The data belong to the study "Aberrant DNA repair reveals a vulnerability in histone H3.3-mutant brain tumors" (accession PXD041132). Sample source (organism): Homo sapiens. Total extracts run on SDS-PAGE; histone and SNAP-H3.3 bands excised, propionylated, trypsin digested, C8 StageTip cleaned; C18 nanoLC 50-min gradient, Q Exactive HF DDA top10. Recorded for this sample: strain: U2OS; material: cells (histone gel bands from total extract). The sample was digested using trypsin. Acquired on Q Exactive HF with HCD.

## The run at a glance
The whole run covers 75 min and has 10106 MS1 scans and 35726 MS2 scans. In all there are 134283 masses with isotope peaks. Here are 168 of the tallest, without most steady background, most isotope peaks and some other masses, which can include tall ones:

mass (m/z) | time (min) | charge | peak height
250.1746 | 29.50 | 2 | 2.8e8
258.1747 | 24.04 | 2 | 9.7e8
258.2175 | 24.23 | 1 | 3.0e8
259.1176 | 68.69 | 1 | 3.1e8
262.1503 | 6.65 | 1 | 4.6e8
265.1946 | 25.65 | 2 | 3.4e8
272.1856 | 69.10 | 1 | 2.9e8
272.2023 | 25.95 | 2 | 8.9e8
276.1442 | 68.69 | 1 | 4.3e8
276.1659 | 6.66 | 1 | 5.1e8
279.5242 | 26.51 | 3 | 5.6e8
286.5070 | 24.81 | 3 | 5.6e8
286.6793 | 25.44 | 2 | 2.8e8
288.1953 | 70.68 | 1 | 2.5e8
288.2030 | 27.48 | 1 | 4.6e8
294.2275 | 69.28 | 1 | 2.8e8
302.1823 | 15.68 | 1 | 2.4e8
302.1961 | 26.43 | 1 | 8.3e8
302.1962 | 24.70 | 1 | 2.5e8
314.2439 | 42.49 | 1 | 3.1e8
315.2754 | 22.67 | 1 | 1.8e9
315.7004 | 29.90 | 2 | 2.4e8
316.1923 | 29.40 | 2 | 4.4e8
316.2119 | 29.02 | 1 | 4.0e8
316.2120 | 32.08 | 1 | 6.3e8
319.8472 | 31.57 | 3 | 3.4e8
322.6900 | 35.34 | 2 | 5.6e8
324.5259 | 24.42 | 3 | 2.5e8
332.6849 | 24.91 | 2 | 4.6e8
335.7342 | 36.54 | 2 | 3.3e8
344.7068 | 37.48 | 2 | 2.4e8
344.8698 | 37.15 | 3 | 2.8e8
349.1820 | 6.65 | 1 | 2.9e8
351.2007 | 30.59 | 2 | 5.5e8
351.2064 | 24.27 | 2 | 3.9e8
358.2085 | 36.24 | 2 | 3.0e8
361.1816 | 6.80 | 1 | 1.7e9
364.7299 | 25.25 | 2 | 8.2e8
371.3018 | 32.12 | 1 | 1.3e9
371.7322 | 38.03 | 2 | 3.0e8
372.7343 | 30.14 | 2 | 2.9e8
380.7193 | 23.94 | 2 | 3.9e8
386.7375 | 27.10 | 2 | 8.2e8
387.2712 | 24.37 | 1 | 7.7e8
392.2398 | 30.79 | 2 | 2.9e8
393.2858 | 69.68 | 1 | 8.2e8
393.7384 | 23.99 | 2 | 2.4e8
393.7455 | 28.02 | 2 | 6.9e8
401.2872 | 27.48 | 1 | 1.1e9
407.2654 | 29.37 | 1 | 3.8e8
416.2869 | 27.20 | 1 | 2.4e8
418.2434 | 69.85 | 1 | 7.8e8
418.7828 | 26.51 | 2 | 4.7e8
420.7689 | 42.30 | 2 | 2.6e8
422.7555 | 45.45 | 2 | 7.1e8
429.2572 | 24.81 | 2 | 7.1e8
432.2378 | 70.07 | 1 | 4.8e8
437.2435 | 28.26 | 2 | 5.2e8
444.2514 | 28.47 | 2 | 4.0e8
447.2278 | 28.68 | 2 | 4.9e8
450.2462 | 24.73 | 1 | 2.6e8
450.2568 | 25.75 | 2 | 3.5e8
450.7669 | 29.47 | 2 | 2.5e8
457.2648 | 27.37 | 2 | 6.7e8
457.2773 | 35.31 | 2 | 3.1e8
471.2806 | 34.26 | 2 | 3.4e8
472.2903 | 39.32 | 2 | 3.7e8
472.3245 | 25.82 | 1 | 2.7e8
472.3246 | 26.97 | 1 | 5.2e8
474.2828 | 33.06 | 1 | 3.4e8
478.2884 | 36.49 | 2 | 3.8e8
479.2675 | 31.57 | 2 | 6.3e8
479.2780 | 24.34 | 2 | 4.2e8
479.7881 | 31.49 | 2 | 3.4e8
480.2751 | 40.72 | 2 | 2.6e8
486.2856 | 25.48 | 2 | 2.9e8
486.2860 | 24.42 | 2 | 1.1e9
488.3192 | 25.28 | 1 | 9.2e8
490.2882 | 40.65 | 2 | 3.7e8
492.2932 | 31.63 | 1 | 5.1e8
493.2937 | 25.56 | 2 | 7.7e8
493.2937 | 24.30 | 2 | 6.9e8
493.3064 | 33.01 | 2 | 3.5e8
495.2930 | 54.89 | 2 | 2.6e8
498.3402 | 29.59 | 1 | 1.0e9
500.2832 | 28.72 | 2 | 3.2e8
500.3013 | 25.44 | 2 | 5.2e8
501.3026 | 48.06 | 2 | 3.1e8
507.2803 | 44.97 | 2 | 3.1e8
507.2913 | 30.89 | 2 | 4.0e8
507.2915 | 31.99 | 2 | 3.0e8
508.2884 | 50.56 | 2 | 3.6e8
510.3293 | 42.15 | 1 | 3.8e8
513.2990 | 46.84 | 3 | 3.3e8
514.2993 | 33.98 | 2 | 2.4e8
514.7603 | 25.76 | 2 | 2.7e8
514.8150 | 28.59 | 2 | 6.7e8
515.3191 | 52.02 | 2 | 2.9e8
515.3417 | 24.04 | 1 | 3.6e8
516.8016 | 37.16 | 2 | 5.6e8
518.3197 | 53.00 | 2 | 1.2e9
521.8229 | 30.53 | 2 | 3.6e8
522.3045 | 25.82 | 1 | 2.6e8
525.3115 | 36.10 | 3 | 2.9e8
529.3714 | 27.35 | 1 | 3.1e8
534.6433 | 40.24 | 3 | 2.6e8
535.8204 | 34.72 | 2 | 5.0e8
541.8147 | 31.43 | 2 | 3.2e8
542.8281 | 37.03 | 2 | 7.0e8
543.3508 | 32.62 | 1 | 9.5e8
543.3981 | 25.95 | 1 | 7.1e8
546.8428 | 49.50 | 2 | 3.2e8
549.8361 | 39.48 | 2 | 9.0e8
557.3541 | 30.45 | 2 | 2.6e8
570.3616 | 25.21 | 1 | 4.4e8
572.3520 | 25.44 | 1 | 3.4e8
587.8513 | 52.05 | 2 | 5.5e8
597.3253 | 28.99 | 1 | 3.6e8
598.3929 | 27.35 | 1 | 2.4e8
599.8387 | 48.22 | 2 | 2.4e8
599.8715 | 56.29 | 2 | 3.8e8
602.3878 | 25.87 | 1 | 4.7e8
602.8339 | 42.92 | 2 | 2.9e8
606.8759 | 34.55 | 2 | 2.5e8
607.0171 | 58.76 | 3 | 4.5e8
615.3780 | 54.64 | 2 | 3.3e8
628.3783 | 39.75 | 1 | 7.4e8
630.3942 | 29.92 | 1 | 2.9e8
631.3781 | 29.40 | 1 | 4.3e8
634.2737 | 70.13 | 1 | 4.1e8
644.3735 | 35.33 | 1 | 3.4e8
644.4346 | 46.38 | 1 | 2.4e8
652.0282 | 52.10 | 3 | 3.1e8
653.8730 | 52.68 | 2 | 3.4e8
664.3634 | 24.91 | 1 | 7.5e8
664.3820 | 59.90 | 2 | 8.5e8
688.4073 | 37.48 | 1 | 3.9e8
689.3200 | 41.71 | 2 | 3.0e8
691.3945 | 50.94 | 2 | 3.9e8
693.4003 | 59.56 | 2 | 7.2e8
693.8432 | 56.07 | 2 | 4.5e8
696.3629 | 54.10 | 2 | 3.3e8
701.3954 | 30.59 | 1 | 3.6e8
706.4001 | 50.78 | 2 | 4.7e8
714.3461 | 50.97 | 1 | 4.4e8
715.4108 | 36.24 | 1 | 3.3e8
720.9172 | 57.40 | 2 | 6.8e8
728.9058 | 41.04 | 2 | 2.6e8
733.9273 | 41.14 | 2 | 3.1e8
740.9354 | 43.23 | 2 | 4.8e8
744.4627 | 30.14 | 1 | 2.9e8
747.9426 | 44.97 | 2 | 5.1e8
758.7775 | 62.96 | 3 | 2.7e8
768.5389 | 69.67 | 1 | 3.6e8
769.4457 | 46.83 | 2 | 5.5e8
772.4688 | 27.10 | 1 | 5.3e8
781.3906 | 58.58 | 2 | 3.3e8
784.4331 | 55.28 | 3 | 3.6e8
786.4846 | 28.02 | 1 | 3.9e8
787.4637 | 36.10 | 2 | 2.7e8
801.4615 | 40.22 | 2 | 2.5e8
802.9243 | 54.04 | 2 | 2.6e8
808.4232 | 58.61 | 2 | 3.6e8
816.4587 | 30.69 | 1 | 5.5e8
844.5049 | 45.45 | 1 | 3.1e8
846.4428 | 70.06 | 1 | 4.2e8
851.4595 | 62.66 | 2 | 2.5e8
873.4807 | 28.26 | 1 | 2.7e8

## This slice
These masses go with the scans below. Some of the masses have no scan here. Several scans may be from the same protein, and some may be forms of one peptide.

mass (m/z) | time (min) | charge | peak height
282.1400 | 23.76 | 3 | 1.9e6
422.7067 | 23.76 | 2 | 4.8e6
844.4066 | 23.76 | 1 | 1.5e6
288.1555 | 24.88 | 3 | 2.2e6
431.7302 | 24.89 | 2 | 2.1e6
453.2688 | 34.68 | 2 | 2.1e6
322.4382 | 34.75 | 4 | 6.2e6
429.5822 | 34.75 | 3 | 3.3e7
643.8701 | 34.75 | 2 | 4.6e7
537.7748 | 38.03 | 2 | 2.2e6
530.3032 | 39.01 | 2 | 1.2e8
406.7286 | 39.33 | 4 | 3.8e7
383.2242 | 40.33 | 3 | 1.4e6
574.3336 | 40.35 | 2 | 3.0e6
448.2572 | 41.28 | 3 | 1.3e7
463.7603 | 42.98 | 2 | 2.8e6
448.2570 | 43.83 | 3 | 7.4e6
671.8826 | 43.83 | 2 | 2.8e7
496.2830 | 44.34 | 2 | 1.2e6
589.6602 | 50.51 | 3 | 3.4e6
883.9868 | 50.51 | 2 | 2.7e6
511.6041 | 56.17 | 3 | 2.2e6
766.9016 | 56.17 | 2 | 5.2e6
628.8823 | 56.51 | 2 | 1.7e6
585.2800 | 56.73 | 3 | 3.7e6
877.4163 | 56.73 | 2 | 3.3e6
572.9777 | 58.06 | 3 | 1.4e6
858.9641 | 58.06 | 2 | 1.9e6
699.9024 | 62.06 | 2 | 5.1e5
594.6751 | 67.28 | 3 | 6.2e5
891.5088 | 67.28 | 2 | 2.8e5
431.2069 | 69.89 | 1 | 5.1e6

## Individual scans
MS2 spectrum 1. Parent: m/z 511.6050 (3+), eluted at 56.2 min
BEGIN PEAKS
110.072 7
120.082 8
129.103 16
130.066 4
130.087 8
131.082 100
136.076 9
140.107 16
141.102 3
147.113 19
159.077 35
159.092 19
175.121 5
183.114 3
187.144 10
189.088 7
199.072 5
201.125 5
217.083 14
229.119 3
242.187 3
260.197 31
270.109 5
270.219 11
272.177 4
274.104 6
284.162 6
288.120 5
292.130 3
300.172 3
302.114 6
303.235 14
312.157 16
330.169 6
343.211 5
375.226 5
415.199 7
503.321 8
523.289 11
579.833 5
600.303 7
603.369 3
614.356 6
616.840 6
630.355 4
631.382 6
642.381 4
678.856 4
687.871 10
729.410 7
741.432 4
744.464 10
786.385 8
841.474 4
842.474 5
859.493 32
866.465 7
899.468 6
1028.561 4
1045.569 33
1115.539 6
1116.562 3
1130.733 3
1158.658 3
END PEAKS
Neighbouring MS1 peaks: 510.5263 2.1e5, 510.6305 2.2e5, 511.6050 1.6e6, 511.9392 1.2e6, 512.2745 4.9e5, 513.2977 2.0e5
Fragment annotation: 147.113 [y1]; 260.197 [y2]; 375.226 [y3]; 503.321 [y4]; 631.382 [y5]; 744.464 [y6]; 859.493 [y7]; 1045.569 [y8]; 523.289 [y8 2+]; 1158.658 [y9]; 579.833 [y9 2+]; 630.355 [y10 2+]; 687.871 [y11 2+]; 159.077 [b2]; 274.104 [b3]; 129.103 [y1-H2O]; 130.087 [y1-NH3]; 242.187 [y2-H2O]; 614.356 [y5-NH3]; 841.474 [y7-H2O]; 842.474 [y7-NH3]; 131.082 [a2]; 189.088 [internal DT-CO]; 199.072 [internal DT-H2O]; 201.125 [internal DI-CO]; 217.083 [internal DT]; 229.119 [internal DI]; 270.109 [internal ADT-H2O]; 272.177 [internal LW-CO]; 288.120 [internal ADT]; 300.172 [internal LW]; 302.114 [internal WD]; 312.157 [internal DTL-H2O]; 330.169 [internal DTL]; 415.199 [internal LWD]; 159.092 [W immonium]
Top candidate: SADTLWDIQKDLK - very high
Protein: L-lactate dehydrogenase B chain (LDHB, P07195)

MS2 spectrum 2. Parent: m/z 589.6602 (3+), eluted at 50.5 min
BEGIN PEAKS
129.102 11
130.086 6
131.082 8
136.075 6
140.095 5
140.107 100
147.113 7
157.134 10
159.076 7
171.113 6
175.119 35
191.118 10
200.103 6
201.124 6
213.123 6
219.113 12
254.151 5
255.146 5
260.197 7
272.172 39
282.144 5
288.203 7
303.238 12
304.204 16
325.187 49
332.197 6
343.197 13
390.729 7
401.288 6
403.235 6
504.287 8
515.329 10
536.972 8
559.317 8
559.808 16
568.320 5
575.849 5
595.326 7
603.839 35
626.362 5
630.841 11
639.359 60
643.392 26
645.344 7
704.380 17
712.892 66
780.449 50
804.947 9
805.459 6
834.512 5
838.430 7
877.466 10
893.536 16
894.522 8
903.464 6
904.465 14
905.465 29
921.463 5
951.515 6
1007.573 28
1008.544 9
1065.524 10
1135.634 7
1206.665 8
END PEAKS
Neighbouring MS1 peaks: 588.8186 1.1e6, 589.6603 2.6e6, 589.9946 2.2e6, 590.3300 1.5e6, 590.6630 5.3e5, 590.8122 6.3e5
Fragment annotation: 175.119 [y1]; 288.203 [y2]; 401.288 [y3]; 515.329 [y4]; 643.392 [y5]; 780.449 [y6]; 390.729 [y6 2+]; 893.536 [y7]; 1007.573 [y8]; 504.287 [y8 2+]; 1135.634 [y9]; 568.320 [y9 2+]; 1206.665 [y10]; 603.839 [y10 2+]; 639.359 [y11 2+]; 712.892 [y12 2+]; 804.947 [y13 2+]; 536.972 [y13 3+]; 159.076 [b2]; 343.197 [b3]; 626.362 [y5-NH3]; 559.808 [y9-NH3 2+]; 595.326 [y10-NH3 2+]; 630.841 [y11-NH3 2+]; 704.380 [y12-NH3 2+]; 325.187 [b3-H2O]; 131.082 [a2]; 191.118 [internal FA-CO]; 200.103 [internal AQ]; 219.113 [internal FA]; 304.204 [internal K[+56.0262]F-CO]; 332.197 [internal K[+56.0262]F]; 403.235 [internal K[+56.0262]FA]
Top candidate: ASK[+56.0262]FAAQNLHQNLIR - high
Protein: Integrin-linked kinase-associated serine/threonine phosphatase 2C (ILKAP, Q9H0C8)

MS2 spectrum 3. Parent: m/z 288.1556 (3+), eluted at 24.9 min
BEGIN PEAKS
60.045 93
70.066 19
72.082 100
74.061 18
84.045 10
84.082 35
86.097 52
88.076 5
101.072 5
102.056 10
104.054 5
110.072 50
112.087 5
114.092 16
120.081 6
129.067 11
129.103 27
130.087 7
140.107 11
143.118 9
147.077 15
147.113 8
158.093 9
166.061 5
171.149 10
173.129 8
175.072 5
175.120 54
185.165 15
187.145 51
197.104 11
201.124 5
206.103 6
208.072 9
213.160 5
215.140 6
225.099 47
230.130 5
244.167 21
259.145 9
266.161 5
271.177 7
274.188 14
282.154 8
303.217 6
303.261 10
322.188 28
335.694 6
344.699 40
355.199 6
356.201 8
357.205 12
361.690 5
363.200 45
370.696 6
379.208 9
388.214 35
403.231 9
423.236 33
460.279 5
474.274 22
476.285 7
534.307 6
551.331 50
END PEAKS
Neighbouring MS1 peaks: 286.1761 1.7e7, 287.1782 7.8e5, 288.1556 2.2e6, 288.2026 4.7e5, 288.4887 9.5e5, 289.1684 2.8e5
Fragment annotation: 175.120 [y1]; 322.188 [y2]; 423.236 [y3]; 551.331 [y4]; 344.699 [y5 2+]; 388.214 [y6 2+]; 259.145 [y6 3+]; 175.072 [b2]; 158.093 [y1-NH3]; 534.307 [y4-NH3]; 335.694 [y5-H2O 2+]; 379.208 [y6-H2O 2+]; 60.045 [a1]; 147.077 [a2]; 282.154 [precursor-H2O 3+]; 74.061 [T immonium]; 84.082 [K-NH3 immonium]; 110.072 [H immonium]; 112.087 [R-NH3 immonium]; 120.081 [F immonium]
Top candidate: SSHKTFR - very high
Protein: Large ribosomal subunit protein eL39 (RPL39, P62891)

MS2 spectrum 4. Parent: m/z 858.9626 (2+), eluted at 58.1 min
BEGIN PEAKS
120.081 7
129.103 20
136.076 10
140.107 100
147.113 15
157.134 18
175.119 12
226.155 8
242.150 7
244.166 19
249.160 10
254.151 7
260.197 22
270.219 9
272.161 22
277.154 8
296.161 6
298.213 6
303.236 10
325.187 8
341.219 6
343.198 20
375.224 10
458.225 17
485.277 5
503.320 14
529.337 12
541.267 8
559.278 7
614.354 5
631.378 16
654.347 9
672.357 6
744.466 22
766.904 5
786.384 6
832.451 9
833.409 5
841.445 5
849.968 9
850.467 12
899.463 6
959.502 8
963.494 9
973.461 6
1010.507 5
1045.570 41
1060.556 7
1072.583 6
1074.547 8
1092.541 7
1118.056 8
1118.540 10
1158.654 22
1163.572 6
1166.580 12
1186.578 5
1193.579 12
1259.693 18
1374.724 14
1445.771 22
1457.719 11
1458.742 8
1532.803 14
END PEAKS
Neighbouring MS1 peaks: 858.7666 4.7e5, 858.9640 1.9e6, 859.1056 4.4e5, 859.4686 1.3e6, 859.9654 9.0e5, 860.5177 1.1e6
Against scan 1, the neutral mass is about 184.12 Da heavier. Recurring here: that scan's y1, y2, y3, y4, y5, y6, y8 and y9. Moved by the same mass: scan 1's b2 to 343.198 (b3 here), b3 to 458.225 (b4 here).
Fragment annotation: 147.113 [y1]; 260.197 [y2]; 375.224 [y3]; 503.320 [y4]; 631.378 [y5]; 744.466 [y6]; 1045.570 [y8]; 1158.654 [y9]; 1259.693 [y10]; 1374.724 [y11]; 1445.771 [y12]; 1532.803 [y13]; 766.904 [y13 2+]; 272.161 [b2]; 343.198 [b3]; 458.225 [b4]; 559.278 [b5]; 672.357 [b6]; 973.461 [b8]; 1457.719 [b12]; 129.103 [y1-H2O]; 614.354 [y5-NH3]; 254.151 [b2-H2O]; 325.187 [b3-H2O]; 541.267 [b5-H2O]; 654.347 [b6-H2O]; 157.134 [a1]; 244.166 [a2]; 849.968 [precursor-H2O 2+]; 242.150 [internal IQ]; 850.467 [precursor-H2O 2+ isotope]
Top candidate: K[+56.0262]SADTLWDIQKDLK - moderate; else [+56.0262]-KSADTLWDIQKDLK - very low
Same sequence; the site is what is uncertain.
Protein: L-lactate dehydrogenase B chain (LDHB, P07195)

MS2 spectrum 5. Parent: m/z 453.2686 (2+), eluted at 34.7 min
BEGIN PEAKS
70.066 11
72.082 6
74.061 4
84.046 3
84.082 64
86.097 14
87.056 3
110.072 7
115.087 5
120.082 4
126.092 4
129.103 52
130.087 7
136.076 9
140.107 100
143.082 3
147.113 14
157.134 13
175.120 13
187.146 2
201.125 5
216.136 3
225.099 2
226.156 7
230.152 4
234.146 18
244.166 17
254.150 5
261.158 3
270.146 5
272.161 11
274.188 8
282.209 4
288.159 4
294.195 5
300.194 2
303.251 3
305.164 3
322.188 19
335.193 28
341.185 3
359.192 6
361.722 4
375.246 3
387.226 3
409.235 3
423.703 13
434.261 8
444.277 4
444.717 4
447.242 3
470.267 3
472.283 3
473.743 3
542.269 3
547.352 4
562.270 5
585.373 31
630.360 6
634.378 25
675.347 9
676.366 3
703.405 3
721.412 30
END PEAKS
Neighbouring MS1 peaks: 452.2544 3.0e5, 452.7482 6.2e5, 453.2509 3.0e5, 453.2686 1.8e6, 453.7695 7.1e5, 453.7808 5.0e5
Fragment annotation: 147.113 [y1]; 234.146 [y2]; 335.193 [y3]; 434.261 [y4]; 547.352 [y5]; 634.378 [y6]; 721.412 [y7]; 272.161 [b2]; 359.192 [b3]; 472.283 [b4]; 129.103 [y1-H2O]; 130.087 [y1-NH3]; 216.136 [y2-H2O]; 703.405 [y7-H2O]; 254.150 [b2-H2O]; 341.185 [b3-H2O]; 157.134 [a1]; 244.166 [a2]; 270.146 [internal SSL-H2O]; 288.159 [internal SSL]; 300.194 [internal SLV]; 387.226 [internal SSLV]; 72.082 [V immonium]; 74.061 [T immonium]; 84.082 [K-NH3 immonium]; 86.097 [L/I immonium]
Top candidate: K[+56.0262]SSLVTSK - moderate; else [+56.0262]-KSSLVTSK - very low
Same sequence; the site is what is uncertain.
Protein: Alpha-endosulfine (ENSA, O43768)

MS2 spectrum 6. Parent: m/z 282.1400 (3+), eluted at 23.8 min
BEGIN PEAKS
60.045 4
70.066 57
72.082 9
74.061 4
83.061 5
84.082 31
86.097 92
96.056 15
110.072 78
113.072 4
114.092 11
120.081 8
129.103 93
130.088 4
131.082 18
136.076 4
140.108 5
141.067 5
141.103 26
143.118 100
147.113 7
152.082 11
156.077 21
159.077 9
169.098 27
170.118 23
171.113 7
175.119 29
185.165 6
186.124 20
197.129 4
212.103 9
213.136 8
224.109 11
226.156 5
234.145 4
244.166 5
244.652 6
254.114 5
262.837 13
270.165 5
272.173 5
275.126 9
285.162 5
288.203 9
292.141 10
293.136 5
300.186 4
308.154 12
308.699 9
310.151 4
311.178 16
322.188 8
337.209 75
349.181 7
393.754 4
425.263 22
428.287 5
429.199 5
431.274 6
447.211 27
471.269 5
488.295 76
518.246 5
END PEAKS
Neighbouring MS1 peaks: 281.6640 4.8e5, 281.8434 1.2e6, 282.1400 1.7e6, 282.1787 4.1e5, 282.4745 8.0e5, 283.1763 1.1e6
Fragment annotation: 156.077 [y1]; 293.136 [y2]; 447.211 [y4]; 224.109 [y4 2+]; 518.246 [y5]; 308.154 [y6 2+]; 159.077 [b2]; 275.126 [y2-H2O]; 429.199 [y4-H2O]; 141.067 [b2-H2O]; 212.103 [b3-H2O]; 131.082 [a2]; 292.141 [internal PGH]; 60.045 [S immonium]; 70.066 [P immonium]; 110.072 [H immonium]
Top candidate: ASAPAPGHH - very high
Protein: ATP synthase F(0) complex subunit j, mitochondrial (ATP5MJ, P56378)

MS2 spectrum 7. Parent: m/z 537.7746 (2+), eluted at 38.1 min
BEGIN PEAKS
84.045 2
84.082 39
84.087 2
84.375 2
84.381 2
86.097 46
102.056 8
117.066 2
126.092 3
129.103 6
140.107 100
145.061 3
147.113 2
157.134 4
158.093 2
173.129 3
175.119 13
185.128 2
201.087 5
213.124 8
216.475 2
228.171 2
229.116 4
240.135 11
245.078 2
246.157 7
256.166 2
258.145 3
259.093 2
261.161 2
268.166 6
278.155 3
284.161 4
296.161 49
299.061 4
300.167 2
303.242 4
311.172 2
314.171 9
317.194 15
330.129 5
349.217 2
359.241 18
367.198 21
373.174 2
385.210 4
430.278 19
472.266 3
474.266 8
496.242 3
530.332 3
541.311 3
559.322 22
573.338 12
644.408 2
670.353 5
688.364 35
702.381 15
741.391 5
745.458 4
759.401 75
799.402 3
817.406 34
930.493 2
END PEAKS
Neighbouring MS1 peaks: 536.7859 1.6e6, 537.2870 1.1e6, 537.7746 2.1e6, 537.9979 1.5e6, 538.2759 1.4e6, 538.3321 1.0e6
Fragment annotation: 175.119 [y1]; 359.241 [y2]; 474.266 [y3]; 573.338 [y4]; 702.381 [y5]; 817.406 [y6]; 930.493 [y7]; 145.061 [b2]; 258.145 [b3]; 373.174 [b4]; 158.093 [y1-NH3]; 799.402 [y6-H2O]; 240.135 [b3-H2O]; 117.066 [a2]; 84.045 [E-H2O immonium]; 86.097 [L/I immonium]; 102.056 [E immonium]
Top candidate: GSIDEVDK[+56.0262]R - high
Protein: 26S proteasome non-ATPase regulatory subunit 13 (PSMD13, Q9UNM6)

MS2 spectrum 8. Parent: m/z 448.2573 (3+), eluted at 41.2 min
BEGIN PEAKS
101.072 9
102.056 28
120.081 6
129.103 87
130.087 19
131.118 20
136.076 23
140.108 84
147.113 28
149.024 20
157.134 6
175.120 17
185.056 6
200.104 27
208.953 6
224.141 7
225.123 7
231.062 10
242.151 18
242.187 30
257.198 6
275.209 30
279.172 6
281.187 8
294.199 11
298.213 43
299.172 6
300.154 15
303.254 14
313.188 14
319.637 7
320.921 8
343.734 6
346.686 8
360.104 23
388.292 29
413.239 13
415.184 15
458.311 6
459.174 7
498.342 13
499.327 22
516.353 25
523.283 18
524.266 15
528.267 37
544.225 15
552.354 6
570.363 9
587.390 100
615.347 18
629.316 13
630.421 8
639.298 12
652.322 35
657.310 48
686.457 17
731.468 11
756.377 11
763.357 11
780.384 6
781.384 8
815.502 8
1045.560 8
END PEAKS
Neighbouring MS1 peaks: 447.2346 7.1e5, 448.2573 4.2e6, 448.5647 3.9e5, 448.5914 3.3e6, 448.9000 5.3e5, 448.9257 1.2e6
Fragment annotation: 147.113 [y1]; 275.209 [y2]; 388.292 [y3]; 516.353 [y4]; 587.390 [y5]; 294.199 [y5 2+]; 686.457 [y6]; 343.734 [y6 2+]; 815.502 [y7]; 1045.560 [y9]; 523.283 [y9 2+]; 615.347 [y10 2+]; 298.213 [b2]; 413.239 [b3]; 528.267 [b4]; 657.310 [b5]; 756.377 [b6]; 129.103 [y1-H2O]; 130.087 [y1-NH3]; 257.198 [y2-H2O]; 498.342 [y4-H2O]; 499.327 [y4-NH3]; 570.363 [y5-NH3]; 281.187 [b2-NH3]; 639.298 [b5-H2O]; 629.316 [a5]; 200.104 [internal AQ]; 231.062 [internal DD]; 242.151 [internal QL]; 242.187 [internal LK]; 299.172 [internal VAQ]; 300.154 [internal K[+56.0262]D]; 313.188 [internal AQL]; 360.104 [internal DDE]; 415.184 [internal K[+56.0262]DD]; 459.174 [internal DDEV]; 544.225 [internal K[+56.0262]DDE]; 101.072 [Q immonium]; 102.056 [E immonium]
Top candidate: LK[+56.0262]DDEVAQLKK - low
Protein: L-lactate dehydrogenase B chain (LDHB, P07195), if the peptide is right

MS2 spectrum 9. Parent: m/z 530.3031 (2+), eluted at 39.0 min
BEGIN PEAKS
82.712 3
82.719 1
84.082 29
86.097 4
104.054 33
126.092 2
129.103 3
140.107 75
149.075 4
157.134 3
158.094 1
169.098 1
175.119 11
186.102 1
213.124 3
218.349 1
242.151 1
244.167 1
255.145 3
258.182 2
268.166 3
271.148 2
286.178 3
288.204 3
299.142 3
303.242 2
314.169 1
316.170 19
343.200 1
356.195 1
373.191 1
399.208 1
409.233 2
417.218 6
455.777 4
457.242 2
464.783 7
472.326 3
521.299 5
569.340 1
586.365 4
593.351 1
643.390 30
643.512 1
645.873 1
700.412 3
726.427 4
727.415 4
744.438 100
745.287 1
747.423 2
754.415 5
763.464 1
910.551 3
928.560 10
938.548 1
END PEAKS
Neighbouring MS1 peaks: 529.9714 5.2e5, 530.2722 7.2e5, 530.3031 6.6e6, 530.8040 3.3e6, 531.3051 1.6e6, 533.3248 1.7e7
Fragment annotation: 175.119 [y1]; 288.204 [y2]; 472.326 [y3]; 586.365 [y4]; 643.390 [y5]; 744.438 [y6]; 928.560 [y7]; 464.783 [y7 2+]; 316.170 [b2]; 417.218 [b3]; 158.094 [y1-NH3]; 569.340 [y4-NH3]; 726.427 [y6-H2O]; 727.415 [y6-NH3]; 910.551 [y7-H2O]; 455.777 [y7-H2O 2+]; 299.142 [b2-NH3]; 399.208 [b3-H2O]; 521.299 [precursor-H2O 2+]; 258.182 [internal K[+56.0262]T-CO]; 268.166 [internal K[+56.0262]T-H2O]; 286.178 [internal K[+56.0262]T]; 343.200 [internal K[+56.0262]TG]; 356.195 [internal GNK[+56.0262]]; 457.242 [internal K[+56.0262]TGN]; 86.097 [L/I immonium]; 104.054 [M immonium]
Top candidate: MK[+56.0262]TGNK[+56.0262]IR - high
Protein: Large ribosomal subunit protein eL39 (RPL39, P62891) (or a close relative)

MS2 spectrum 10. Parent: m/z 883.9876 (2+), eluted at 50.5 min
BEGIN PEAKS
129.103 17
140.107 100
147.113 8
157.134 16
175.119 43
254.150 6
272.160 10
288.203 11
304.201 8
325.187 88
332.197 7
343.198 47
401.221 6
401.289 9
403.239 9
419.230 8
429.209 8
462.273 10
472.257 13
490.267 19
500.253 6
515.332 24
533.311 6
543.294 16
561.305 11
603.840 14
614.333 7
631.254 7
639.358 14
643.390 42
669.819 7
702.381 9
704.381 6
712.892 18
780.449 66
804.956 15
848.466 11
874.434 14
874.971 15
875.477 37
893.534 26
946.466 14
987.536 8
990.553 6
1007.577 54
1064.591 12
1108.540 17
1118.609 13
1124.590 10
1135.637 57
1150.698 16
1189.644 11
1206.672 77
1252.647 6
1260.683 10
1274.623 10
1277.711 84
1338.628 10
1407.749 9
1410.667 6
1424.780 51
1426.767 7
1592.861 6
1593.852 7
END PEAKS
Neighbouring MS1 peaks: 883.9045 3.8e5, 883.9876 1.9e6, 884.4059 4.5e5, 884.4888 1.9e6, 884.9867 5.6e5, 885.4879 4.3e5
The same neutral mass as scan 2, at another charge and at about the same time. Recurring here: scan 2's y7, y8, y9, y10, y10 2+, y11 2+, y12 2+ and y13 2+.
Fragment annotation: 175.119 [y1]; 288.203 [y2]; 401.289 [y3]; 515.332 [y4]; 643.390 [y5]; 780.449 [y6]; 893.534 [y7]; 1007.577 [y8]; 1135.637 [y9]; 1206.672 [y10]; 603.840 [y10 2+]; 1277.711 [y11]; 639.358 [y11 2+]; 1424.780 [y12]; 712.892 [y12 2+]; 804.956 [y13 2+]; 848.466 [y14 2+]; 343.198 [b3]; 490.267 [b4]; 561.305 [b5]; 987.536 [b9]; 1124.590 [b10]; 1252.647 [b11]; 1592.861 [b14]; 990.553 [y8-NH3]; 1118.609 [y9-NH3]; 1189.644 [y10-NH3]; 1260.683 [y11-NH3]; 1407.749 [y12-NH3]; 704.381 [y12-NH3 2+]; 325.187 [b3-H2O]; 472.257 [b4-H2O]; 543.294 [b5-H2O]; 614.333 [b6-H2O]; 429.209 [b8-NH3 2+]; 462.273 [a4]; 533.311 [a5]; 875.477 [precursor-NH3 2+]; 254.150 [internal SK[+56.0262]-H2O]; 272.160 [internal SK[+56.0262]]; 304.201 [internal K[+56.0262]F-CO]; 332.197 [internal K[+56.0262]F]; 401.221 [internal SK[+56.0262]F-H2O]; 419.230 [internal SK[+56.0262]F]; 1593.852 [b14 isotope]
Top candidate: ASK[+56.0262]FAAQNLHQNLIR - high
Protein: Integrin-linked kinase-associated serine/threonine phosphatase 2C (ILKAP, Q9H0C8)

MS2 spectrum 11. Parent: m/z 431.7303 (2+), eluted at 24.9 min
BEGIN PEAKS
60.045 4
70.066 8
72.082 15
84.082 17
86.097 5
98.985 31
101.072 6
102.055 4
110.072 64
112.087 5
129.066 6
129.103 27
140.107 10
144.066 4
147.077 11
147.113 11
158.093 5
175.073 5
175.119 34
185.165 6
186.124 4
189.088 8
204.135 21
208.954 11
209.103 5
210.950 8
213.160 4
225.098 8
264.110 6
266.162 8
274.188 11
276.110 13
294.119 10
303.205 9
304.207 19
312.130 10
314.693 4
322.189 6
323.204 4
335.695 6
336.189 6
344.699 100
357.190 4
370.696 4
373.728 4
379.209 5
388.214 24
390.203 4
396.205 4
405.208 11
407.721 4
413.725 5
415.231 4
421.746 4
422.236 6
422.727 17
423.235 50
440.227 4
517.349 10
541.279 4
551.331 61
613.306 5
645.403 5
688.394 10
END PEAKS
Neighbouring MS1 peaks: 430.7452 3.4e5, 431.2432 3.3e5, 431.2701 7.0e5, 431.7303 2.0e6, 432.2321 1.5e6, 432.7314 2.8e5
Same neutral mass as scan 3, at another charge and at about the same time. Shared peaks include scan 3's b2, y1, y2, y3, y4, y5 2+ and y6 2+.
Fragment annotation: 175.119 [y1]; 322.189 [y2]; 423.235 [y3]; 551.331 [y4]; 688.394 [y5]; 344.699 [y5 2+]; 388.214 [y6 2+]; 175.073 [b2]; 312.130 [b3]; 440.227 [b4]; 541.279 [b5]; 158.093 [y1-NH3]; 335.695 [y5-H2O 2+]; 336.189 [y5-NH3 2+]; 379.209 [y6-H2O 2+]; 294.119 [b3-H2O]; 60.045 [a1]; 147.077 [a2]; 422.727 [precursor-H2O 2+]; 225.098 [internal SH]; 266.162 [internal HK]; 84.082 [K-NH3 immonium]; 110.072 [H immonium]; 112.087 [R-NH3 immonium]
Top candidate: SSHKTFR - very high
Protein: Large ribosomal subunit protein eL39 (RPL39, P62891)

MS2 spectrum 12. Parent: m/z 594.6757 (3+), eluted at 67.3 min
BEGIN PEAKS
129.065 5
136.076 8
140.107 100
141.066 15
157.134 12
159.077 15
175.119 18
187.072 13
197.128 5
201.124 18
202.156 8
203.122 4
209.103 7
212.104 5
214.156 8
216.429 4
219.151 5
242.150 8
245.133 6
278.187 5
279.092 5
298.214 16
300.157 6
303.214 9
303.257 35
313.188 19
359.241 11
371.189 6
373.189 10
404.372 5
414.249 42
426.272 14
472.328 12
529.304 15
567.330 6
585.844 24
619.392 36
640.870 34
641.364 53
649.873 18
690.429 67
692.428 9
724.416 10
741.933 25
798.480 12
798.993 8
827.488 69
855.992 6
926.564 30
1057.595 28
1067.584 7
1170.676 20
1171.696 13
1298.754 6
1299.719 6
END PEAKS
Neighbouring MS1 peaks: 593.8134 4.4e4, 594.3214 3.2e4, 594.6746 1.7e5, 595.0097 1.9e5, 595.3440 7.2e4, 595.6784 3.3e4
Fragment annotation: 175.119 [y1]; 359.241 [y2]; 472.328 [y3]; 619.392 [y4]; 690.429 [y5]; 827.488 [y6]; 414.249 [y6 2+]; 926.564 [y7]; 1057.595 [y8]; 529.304 [y8 2+]; 1170.676 [y9]; 585.844 [y9 2+]; 1298.754 [y10]; 649.873 [y10 2+]; 741.933 [y11 2+]; 798.480 [y12 2+]; 855.992 [y13 2+]; 187.072 [b2]; 300.157 [b3]; 641.364 [y10-NH3 2+]; 159.077 [a2]; 209.103 [internal HA]; 214.156 [internal QL-CO]; 242.150 [internal QL]; 245.133 [internal LM]; 298.214 [internal LK[+56.0262]]; 313.188 [internal K[+56.0262]Q]; 373.189 [internal QLM]; 426.272 [internal LK[+56.0262]Q]
Top candidate: ADLK[+56.0262]QLMVHAFIK[+56.0262]R - high
Protein: Dual specificity mitogen-activated protein kinase kinase 1 (MAP2K1, Q02750)

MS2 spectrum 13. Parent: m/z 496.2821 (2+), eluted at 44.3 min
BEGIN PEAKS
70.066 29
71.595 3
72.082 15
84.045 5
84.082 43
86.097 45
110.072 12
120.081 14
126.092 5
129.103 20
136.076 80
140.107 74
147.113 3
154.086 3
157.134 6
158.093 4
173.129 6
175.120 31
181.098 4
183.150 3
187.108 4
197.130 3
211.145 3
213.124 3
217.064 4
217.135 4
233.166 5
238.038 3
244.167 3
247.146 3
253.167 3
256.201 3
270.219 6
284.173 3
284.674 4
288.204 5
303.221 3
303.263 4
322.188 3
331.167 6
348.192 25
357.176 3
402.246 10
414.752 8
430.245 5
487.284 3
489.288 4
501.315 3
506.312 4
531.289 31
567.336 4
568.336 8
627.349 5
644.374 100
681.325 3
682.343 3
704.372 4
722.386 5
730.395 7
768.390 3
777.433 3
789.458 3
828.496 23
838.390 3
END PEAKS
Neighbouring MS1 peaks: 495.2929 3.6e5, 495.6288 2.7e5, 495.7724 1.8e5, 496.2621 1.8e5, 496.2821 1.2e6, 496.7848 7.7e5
Fragment annotation: 175.120 [y1]; 288.204 [y2]; 402.246 [y3]; 531.289 [y4]; 644.374 [y5]; 828.496 [y6]; 414.752 [y6 2+]; 348.192 [b2]; 158.093 [y1-NH3]; 627.349 [y5-NH3]; 331.167 [b2-NH3]; 357.176 [internal IEN]; 84.045 [E-H2O immonium]; 86.097 [L/I immonium]; 136.076 [Y immonium]
Top candidate: YK[+56.0262]IENIR - high
Protein: Ubiquitin carboxyl-terminal hydrolase isozyme L5 (UCHL5, Q9Y5K5)

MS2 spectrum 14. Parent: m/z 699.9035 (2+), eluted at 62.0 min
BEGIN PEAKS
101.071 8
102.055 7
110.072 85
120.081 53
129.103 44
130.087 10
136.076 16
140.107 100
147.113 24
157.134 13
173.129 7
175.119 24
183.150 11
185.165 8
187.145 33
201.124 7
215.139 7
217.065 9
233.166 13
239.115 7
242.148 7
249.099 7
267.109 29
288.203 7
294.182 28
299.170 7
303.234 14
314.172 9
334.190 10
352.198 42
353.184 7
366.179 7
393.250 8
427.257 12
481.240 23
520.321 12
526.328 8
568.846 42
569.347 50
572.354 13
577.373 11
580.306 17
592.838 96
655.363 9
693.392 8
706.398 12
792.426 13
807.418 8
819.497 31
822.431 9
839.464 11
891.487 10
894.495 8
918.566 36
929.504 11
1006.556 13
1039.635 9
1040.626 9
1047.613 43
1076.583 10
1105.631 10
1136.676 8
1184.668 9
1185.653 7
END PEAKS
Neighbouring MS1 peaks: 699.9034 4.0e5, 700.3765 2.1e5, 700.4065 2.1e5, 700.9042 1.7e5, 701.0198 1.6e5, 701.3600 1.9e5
Fragment annotation: 147.113 [y1]; 294.182 [y2]; 393.250 [y3]; 577.373 [y4]; 819.497 [y6]; 918.566 [y7]; 1047.613 [y8]; 1184.668 [y9]; 592.838 [y9 2+]; 215.139 [b2]; 352.198 [b3]; 481.240 [b4]; 580.306 [b5]; 693.392 [b6]; 822.431 [b7]; 1006.556 [b8]; 1105.631 [b9]; 129.103 [y1-H2O]; 130.087 [y1-NH3]; 334.190 [b3-H2O]; 187.145 [a2]; 239.115 [internal HE-CO]; 249.099 [internal HE-H2O]; 267.109 [internal HE]; 314.172 [internal EK[+56.0262]]; 366.179 [internal HEV]; 427.257 [internal LEK[+56.0262]]; 102.055 [E immonium]; 110.072 [H immonium]; 120.081 [F immonium]
Top candidate: TLHEVLEK[+56.0262]VFK - high
Protein: Maturin (MTURN, Q8N3F0)

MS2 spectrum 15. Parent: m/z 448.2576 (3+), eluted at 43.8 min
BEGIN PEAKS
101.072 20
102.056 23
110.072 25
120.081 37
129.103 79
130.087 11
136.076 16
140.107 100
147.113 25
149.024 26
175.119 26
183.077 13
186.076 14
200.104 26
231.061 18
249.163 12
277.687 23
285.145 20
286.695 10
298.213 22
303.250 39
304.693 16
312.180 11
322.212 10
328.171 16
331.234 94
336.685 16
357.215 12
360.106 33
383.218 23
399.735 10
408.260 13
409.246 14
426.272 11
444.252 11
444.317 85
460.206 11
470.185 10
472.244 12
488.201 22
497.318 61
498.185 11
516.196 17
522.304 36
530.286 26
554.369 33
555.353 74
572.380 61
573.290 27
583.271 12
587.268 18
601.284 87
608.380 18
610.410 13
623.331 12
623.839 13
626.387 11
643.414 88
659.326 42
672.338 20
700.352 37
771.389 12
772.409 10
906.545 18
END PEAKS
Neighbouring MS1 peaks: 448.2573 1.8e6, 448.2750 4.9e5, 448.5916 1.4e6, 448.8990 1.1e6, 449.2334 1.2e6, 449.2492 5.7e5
Fragment annotation: 147.113 [y1]; 331.234 [y2]; 444.317 [y3]; 572.380 [y4]; 286.695 [y4 2+]; 643.414 [y5]; 322.212 [y5 2+]; 357.215 [b3]; 472.244 [b4]; 601.284 [b5]; 700.352 [b6]; 771.389 [b7]; 129.103 [y1-H2O]; 130.087 [y1-NH3]; 554.369 [y4-H2O]; 555.353 [y4-NH3]; 626.387 [y5-NH3]; 583.271 [b5-H2O]; 573.290 [a5]; 360.106 [internal DDE]; 426.272 [internal QLK[+56.0262]]; 488.201 [internal KDDE]; 101.072 [Q immonium]; 102.056 [E immonium]
Top candidate: LKDDEVAQLK[+56.0262]K - high
Protein: L-lactate dehydrogenase B chain (LDHB, P07195)

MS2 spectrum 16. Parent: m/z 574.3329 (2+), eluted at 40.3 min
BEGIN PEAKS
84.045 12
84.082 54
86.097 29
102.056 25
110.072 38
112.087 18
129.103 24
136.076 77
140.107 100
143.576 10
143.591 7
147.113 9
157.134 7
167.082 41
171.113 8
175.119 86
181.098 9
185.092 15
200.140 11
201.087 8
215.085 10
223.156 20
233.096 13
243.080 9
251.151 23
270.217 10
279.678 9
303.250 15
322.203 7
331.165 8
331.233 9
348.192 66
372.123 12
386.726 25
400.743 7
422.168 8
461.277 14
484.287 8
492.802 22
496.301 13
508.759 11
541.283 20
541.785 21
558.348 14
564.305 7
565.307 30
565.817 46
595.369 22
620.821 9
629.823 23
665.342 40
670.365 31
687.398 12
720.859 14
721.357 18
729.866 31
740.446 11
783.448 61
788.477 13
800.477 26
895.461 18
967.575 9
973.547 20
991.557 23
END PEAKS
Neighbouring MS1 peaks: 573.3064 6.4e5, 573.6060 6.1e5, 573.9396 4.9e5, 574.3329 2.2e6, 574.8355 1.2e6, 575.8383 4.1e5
Compared with scan 13, this peptide measures about 156.10 Da heavier. Recurring here: scan 13's b2 and y1. Shifted by that mass, divided by the ion's charge: that scan's y3 to 558.348 (y4 here), y4 to 687.398 (y5 here), y5 to 800.477 (y6 here), y6 2+ to 492.802 (y7 2+ here).
Fragment annotation: 175.119 [y1]; 558.348 [y4]; 279.678 [y4 2+]; 687.398 [y5]; 800.477 [y6]; 400.743 [y6 2+]; 492.802 [y7 2+]; 348.192 [b2]; 461.277 [b3]; 973.547 [b7]; 670.365 [y5-NH3]; 783.448 [y6-NH3]; 967.575 [y7-NH3]; 484.287 [y7-NH3 2+]; 331.165 [b2-NH3]; 565.817 [precursor-NH3 2+]; 84.045 [E-H2O immonium]; 86.097 [L/I immonium]; 102.056 [E immonium]; 112.087 [R-NH3 immonium]; 136.076 [Y immonium]
Top candidate: YK[+56.0262]IENIRR - high
Protein: Ubiquitin carboxyl-terminal hydrolase isozyme L5 (UCHL5, Q9Y5K5)

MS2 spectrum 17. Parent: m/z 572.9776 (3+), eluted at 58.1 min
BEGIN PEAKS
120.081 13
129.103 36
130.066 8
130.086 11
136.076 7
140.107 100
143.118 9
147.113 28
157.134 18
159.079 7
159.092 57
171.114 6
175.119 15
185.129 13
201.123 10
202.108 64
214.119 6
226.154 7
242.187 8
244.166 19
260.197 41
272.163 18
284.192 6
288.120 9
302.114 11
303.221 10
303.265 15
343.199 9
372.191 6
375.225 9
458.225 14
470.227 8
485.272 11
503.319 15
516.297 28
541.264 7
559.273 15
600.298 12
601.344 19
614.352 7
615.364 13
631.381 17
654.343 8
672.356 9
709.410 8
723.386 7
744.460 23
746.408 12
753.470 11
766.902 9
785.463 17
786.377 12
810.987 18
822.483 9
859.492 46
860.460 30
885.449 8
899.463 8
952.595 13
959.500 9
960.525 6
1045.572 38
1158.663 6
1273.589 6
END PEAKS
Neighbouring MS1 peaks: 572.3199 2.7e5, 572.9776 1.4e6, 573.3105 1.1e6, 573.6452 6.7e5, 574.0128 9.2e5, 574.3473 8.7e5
Compared with scan 1, the neutral mass is about 184.12 Da heavier. Recurring here: that scan's y2, y3, y4, y5, y6, y7, y8 and y9. Shifted by that mass: that scan's b2 to 343.199 (b3 here), b3 to 458.225 (b4 here).
Fragment annotation: 147.113 [y1]; 260.197 [y2]; 375.225 [y3]; 503.319 [y4]; 631.381 [y5]; 744.460 [y6]; 859.492 [y7]; 1045.572 [y8]; 1158.663 [y9]; 723.386 [y12 2+]; 766.902 [y13 2+]; 185.129 [b1]; 272.163 [b2]; 343.199 [b3]; 458.225 [b4]; 559.273 [b5]; 672.356 [b6]; 129.103 [y1-H2O]; 130.086 [y1-NH3]; 242.187 [y2-H2O]; 614.352 [y5-NH3]; 541.264 [b5-H2O]; 654.343 [b6-H2O]; 157.134 [a1]; 244.166 [a2]; 159.079 [internal SA]; 288.120 [internal ADT]; 302.114 [internal WD]; 372.191 [internal QKD]; 485.272 [internal DIQK]; 159.092 [W immonium]
Top candidate: [+56.0262]-KSADTLWDIQKDLK - high
Protein: L-lactate dehydrogenase B chain (LDHB, P07195)

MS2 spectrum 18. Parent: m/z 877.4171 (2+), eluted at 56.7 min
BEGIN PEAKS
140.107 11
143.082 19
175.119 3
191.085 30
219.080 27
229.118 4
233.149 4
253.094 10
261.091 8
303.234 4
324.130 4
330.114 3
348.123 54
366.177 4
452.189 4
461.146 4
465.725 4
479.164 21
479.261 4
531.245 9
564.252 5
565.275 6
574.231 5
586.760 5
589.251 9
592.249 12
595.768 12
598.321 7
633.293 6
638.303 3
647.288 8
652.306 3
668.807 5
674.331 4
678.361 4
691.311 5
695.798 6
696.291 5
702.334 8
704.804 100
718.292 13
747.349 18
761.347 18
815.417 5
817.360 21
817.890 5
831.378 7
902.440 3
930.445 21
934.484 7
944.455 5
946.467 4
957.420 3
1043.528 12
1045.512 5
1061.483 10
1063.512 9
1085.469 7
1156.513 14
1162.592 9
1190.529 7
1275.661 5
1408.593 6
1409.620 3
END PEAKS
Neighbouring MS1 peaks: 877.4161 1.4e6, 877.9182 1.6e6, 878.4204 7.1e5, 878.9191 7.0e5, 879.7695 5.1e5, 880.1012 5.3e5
Fragment annotation: 233.149 [y2]; 598.321 [y5]; 934.484 [y8]; 1063.512 [y9]; 1162.592 [y10]; 1275.661 [y11]; 219.080 [b2]; 348.123 [b3]; 479.164 [b4]; 592.249 [b5]; 691.311 [b6]; 957.420 [b8]; 1085.469 [b9]; 1156.513 [b10]; 647.288 [b11 2+]; 1408.593 [b12]; 704.804 [b12 2+]; 761.347 [b13 2+]; 817.890 [b14 2+]; 1045.512 [y9-H2O]; 330.114 [b3-H2O]; 461.146 [b4-H2O]; 574.231 [b5-H2O]; 695.798 [b12-H2O 2+]; 696.291 [b12-NH3 2+]; 191.085 [a2]; 564.252 [a5]; 229.118 [internal VE]; 253.094 [internal HD]; 261.091 [internal ME]; 324.130 [internal AHD]; 366.177 [internal VEH]; 452.189 [internal QAHD]; 479.261 [internal LVEH]
Top candidate: SMEMLVEHQAHDILT - very high
Protein: 26S proteasome non-ATPase regulatory subunit 13 (PSMD13, Q9UNM6)

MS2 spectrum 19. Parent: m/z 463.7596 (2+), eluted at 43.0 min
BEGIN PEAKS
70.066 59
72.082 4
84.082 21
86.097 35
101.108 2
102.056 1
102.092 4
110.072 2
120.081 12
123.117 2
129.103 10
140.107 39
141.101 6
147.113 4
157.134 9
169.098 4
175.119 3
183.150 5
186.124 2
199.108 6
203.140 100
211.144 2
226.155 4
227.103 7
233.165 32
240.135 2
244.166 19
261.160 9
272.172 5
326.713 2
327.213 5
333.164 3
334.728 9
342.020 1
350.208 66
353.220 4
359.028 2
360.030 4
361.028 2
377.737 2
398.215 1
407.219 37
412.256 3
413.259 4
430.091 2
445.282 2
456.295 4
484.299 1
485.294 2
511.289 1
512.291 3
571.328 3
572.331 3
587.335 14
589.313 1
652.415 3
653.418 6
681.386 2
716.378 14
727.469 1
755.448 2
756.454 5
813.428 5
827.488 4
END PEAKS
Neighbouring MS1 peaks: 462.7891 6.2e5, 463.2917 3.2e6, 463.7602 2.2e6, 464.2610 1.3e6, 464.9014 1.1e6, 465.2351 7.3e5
Fragment annotation: 175.119 [y1]; 272.172 [y2]; 456.295 [y3]; 587.335 [y4]; 716.378 [y5]; 813.428 [y6]; 407.219 [y6 2+]; 211.144 [b2]; 398.215 [y6-H2O 2+]; 183.150 [a2]; 70.066 [P immonium]; 86.097 [L/I immonium]; 102.056 [E immonium]
Top candidate: LPEMK[+56.0262]PR - high
Protein: Protein AAR2 homolog (AAR2, Q9Y312)

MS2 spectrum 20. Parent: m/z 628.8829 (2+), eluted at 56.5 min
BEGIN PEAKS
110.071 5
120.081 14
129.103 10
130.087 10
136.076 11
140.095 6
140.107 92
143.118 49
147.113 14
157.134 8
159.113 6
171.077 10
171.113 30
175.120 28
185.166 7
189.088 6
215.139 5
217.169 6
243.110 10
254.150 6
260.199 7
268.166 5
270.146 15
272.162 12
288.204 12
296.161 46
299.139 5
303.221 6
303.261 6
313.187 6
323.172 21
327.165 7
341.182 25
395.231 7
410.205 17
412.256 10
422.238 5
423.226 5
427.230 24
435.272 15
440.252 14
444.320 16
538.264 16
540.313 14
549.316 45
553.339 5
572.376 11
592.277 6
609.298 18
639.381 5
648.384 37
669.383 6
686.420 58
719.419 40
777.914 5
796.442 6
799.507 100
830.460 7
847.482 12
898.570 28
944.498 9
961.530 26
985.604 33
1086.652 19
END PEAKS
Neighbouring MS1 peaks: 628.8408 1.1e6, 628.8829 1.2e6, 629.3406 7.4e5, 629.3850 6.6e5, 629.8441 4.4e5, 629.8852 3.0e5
Fragment annotation: 147.113 [y1]; 260.199 [y2]; 444.320 [y3]; 572.376 [y4]; 686.420 [y5]; 799.507 [y6]; 898.570 [y7]; 985.604 [y8]; 1086.652 [y9]; 171.113 [b2]; 272.162 [b3]; 129.103 [y1-H2O]; 130.087 [y1-NH3]; 254.150 [b3-H2O]; 341.182 [b4-H2O]; 440.252 [b5-H2O]; 553.339 [b6-H2O]; 143.118 [a2]; 427.230 [internal NQK[+56.0262]]; 540.313 [internal INQK[+56.0262]]
Top candidate: GLTSVINQK[+56.0262]LK - high
Protein: L-lactate dehydrogenase B chain (LDHB, P07195)

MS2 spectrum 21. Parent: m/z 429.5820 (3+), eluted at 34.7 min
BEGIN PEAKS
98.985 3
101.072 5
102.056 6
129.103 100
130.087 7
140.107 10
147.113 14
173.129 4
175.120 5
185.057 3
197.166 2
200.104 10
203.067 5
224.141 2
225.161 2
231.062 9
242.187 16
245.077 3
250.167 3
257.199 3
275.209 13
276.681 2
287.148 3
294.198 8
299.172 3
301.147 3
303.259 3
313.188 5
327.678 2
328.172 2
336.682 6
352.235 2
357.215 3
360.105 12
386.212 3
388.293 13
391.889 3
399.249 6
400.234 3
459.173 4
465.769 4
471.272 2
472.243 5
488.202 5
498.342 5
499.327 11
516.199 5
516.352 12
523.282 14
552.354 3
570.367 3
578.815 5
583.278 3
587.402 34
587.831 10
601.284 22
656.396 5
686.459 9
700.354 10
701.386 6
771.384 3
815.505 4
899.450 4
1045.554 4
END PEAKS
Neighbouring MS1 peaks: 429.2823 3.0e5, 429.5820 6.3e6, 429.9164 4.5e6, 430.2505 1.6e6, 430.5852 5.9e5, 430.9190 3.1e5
Compared with scan 15, this peptide measures about 56.03 Da lighter. The peaks in common include that scan's b3, b4, b5, b6, b7 and y1. Shifted by that mass, divided by the ion's charge: scan 15's y2 to 275.209, y3 to 388.293, y4 to 516.352, y5 2+ to 294.198.
Fragment annotation: 147.113 [y1]; 275.209 [y2]; 388.293 [y3]; 516.352 [y4]; 294.198 [y5 2+]; 686.459 [y6]; 815.505 [y7]; 465.769 [y8 2+]; 1045.554 [y9]; 523.282 [y9 2+]; 391.889 [y10 3+]; 242.187 [b2]; 357.215 [b3]; 472.243 [b4]; 601.284 [b5]; 301.147 [b5 2+]; 700.354 [b6]; 771.384 [b7]; 899.450 [b8]; 129.103 [y1-H2O]; 130.087 [y1-NH3]; 257.199 [y2-H2O]; 498.342 [y4-H2O]; 499.327 [y4-NH3]; 250.167 [y4-NH3 2+]; 570.367 [y5-NH3]; 399.249 [y7-H2O 2+]; 578.815 [y10-NH3 2+]; 225.161 [b2-NH3]; 583.278 [b5-H2O]; 200.104 [internal AQ]; 203.067 [internal DD-CO]; 231.062 [internal DD]; 245.077 [internal DE]; 299.172 [internal VAQ]; 313.188 [internal AQL]; 360.105 [internal DDE]; 459.173 [internal DDEV]; 488.202 [internal KDDE]; 101.072 [Q immonium]; 102.056 [E immonium]
Top candidate: LKDDEVAQLKK - very high
Protein: L-lactate dehydrogenase B chain (LDHB, P07195)

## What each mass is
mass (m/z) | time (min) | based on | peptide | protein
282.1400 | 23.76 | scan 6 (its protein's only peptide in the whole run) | ASAPAPGHH | ATP5MJ (rests on one peptide)
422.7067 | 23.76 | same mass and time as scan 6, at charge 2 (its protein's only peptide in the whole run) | ASAPAPGHH | ATP5MJ (rests on one peptide)
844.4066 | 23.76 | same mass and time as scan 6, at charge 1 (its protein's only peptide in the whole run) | ASAPAPGHH | ATP5MJ (rests on one peptide)
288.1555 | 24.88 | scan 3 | SSHKTFR | RPL39
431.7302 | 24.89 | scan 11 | SSHKTFR | RPL39
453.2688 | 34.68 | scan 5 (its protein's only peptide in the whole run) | K[+56.0262]SSLVTSK (site uncertain) | ENSA (rests on one peptide)
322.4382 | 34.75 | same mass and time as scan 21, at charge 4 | LKDDEVAQLKK | LDHB
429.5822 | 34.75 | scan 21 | LKDDEVAQLKK | LDHB
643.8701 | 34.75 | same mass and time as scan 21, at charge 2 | LKDDEVAQLKK | LDHB
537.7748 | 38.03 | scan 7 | GSIDEVDK[+56.0262]R | PSMD13
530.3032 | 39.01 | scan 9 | MK[+56.0262]TGNK[+56.0262]IR | RPL39 (or a close relative)
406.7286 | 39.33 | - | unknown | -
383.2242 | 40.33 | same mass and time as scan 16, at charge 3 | YK[+56.0262]IENIRR | UCHL5
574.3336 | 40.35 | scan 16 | YK[+56.0262]IENIRR | UCHL5
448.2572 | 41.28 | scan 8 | LK[+56.0262]DDEVAQLKK (uncertain) | LDHB, if the peptide is right
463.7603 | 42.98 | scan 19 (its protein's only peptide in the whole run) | LPEMK[+56.0262]PR | AAR2 (rests on one peptide)
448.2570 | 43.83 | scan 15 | LKDDEVAQLK[+56.0262]K | LDHB
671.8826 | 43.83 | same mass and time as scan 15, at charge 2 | LKDDEVAQLK[+56.0262]K | LDHB
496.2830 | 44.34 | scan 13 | YK[+56.0262]IENIR | UCHL5
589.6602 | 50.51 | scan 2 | ASK[+56.0262]FAAQNLHQNLIR | ILKAP
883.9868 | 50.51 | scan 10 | ASK[+56.0262]FAAQNLHQNLIR | ILKAP
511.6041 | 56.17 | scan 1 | SADTLWDIQKDLK | LDHB
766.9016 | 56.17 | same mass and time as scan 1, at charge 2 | SADTLWDIQKDLK | LDHB
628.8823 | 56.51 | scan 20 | GLTSVINQK[+56.0262]LK | LDHB
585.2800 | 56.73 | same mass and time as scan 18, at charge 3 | SMEMLVEHQAHDILT | PSMD13
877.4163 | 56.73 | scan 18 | SMEMLVEHQAHDILT | PSMD13
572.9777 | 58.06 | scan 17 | [+56.0262]-KSADTLWDIQKDLK | LDHB
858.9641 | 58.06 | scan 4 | K[+56.0262]SADTLWDIQKDLK (site uncertain) | LDHB
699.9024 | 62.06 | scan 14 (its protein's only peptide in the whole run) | TLHEVLEK[+56.0262]VFK | MTURN (rests on one peptide)
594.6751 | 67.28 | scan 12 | ADLK[+56.0262]QLMVHAFIK[+56.0262]R | MAP2K1
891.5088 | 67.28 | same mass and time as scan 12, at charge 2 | ADLK[+56.0262]QLMVHAFIK[+56.0262]R | MAP2K1
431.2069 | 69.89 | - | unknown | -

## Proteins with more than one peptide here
- Scans 1, 4, 15, 17, 20 and 21: 4 peptides of L-lactate dehydrogenase B chain (LDHB, P07195). These scans cover residues 300-332 of its 334 residues. Scan 8 may belong here too.
- Scans 3, 9 and 11: 2 peptides of Large ribosomal subunit protein eL39 (RPL39, P62891). These scans cover residues 2-8 and 29-36 of its 51 residues. 1 of the peptides could also come from a close relative.
- Scans 7 and 18: 2 peptides of 26S proteasome non-ATPase regulatory subunit 13 (PSMD13, Q9UNM6). These scans cover residues 322-330 and 362-376 of its 376 residues.
- Scans 13 and 16: 2 peptides of Ubiquitin carboxyl-terminal hydrolase isozyme L5 (UCHL5, Q9Y5K5). These scans cover residues 281-288 of its 329 residues.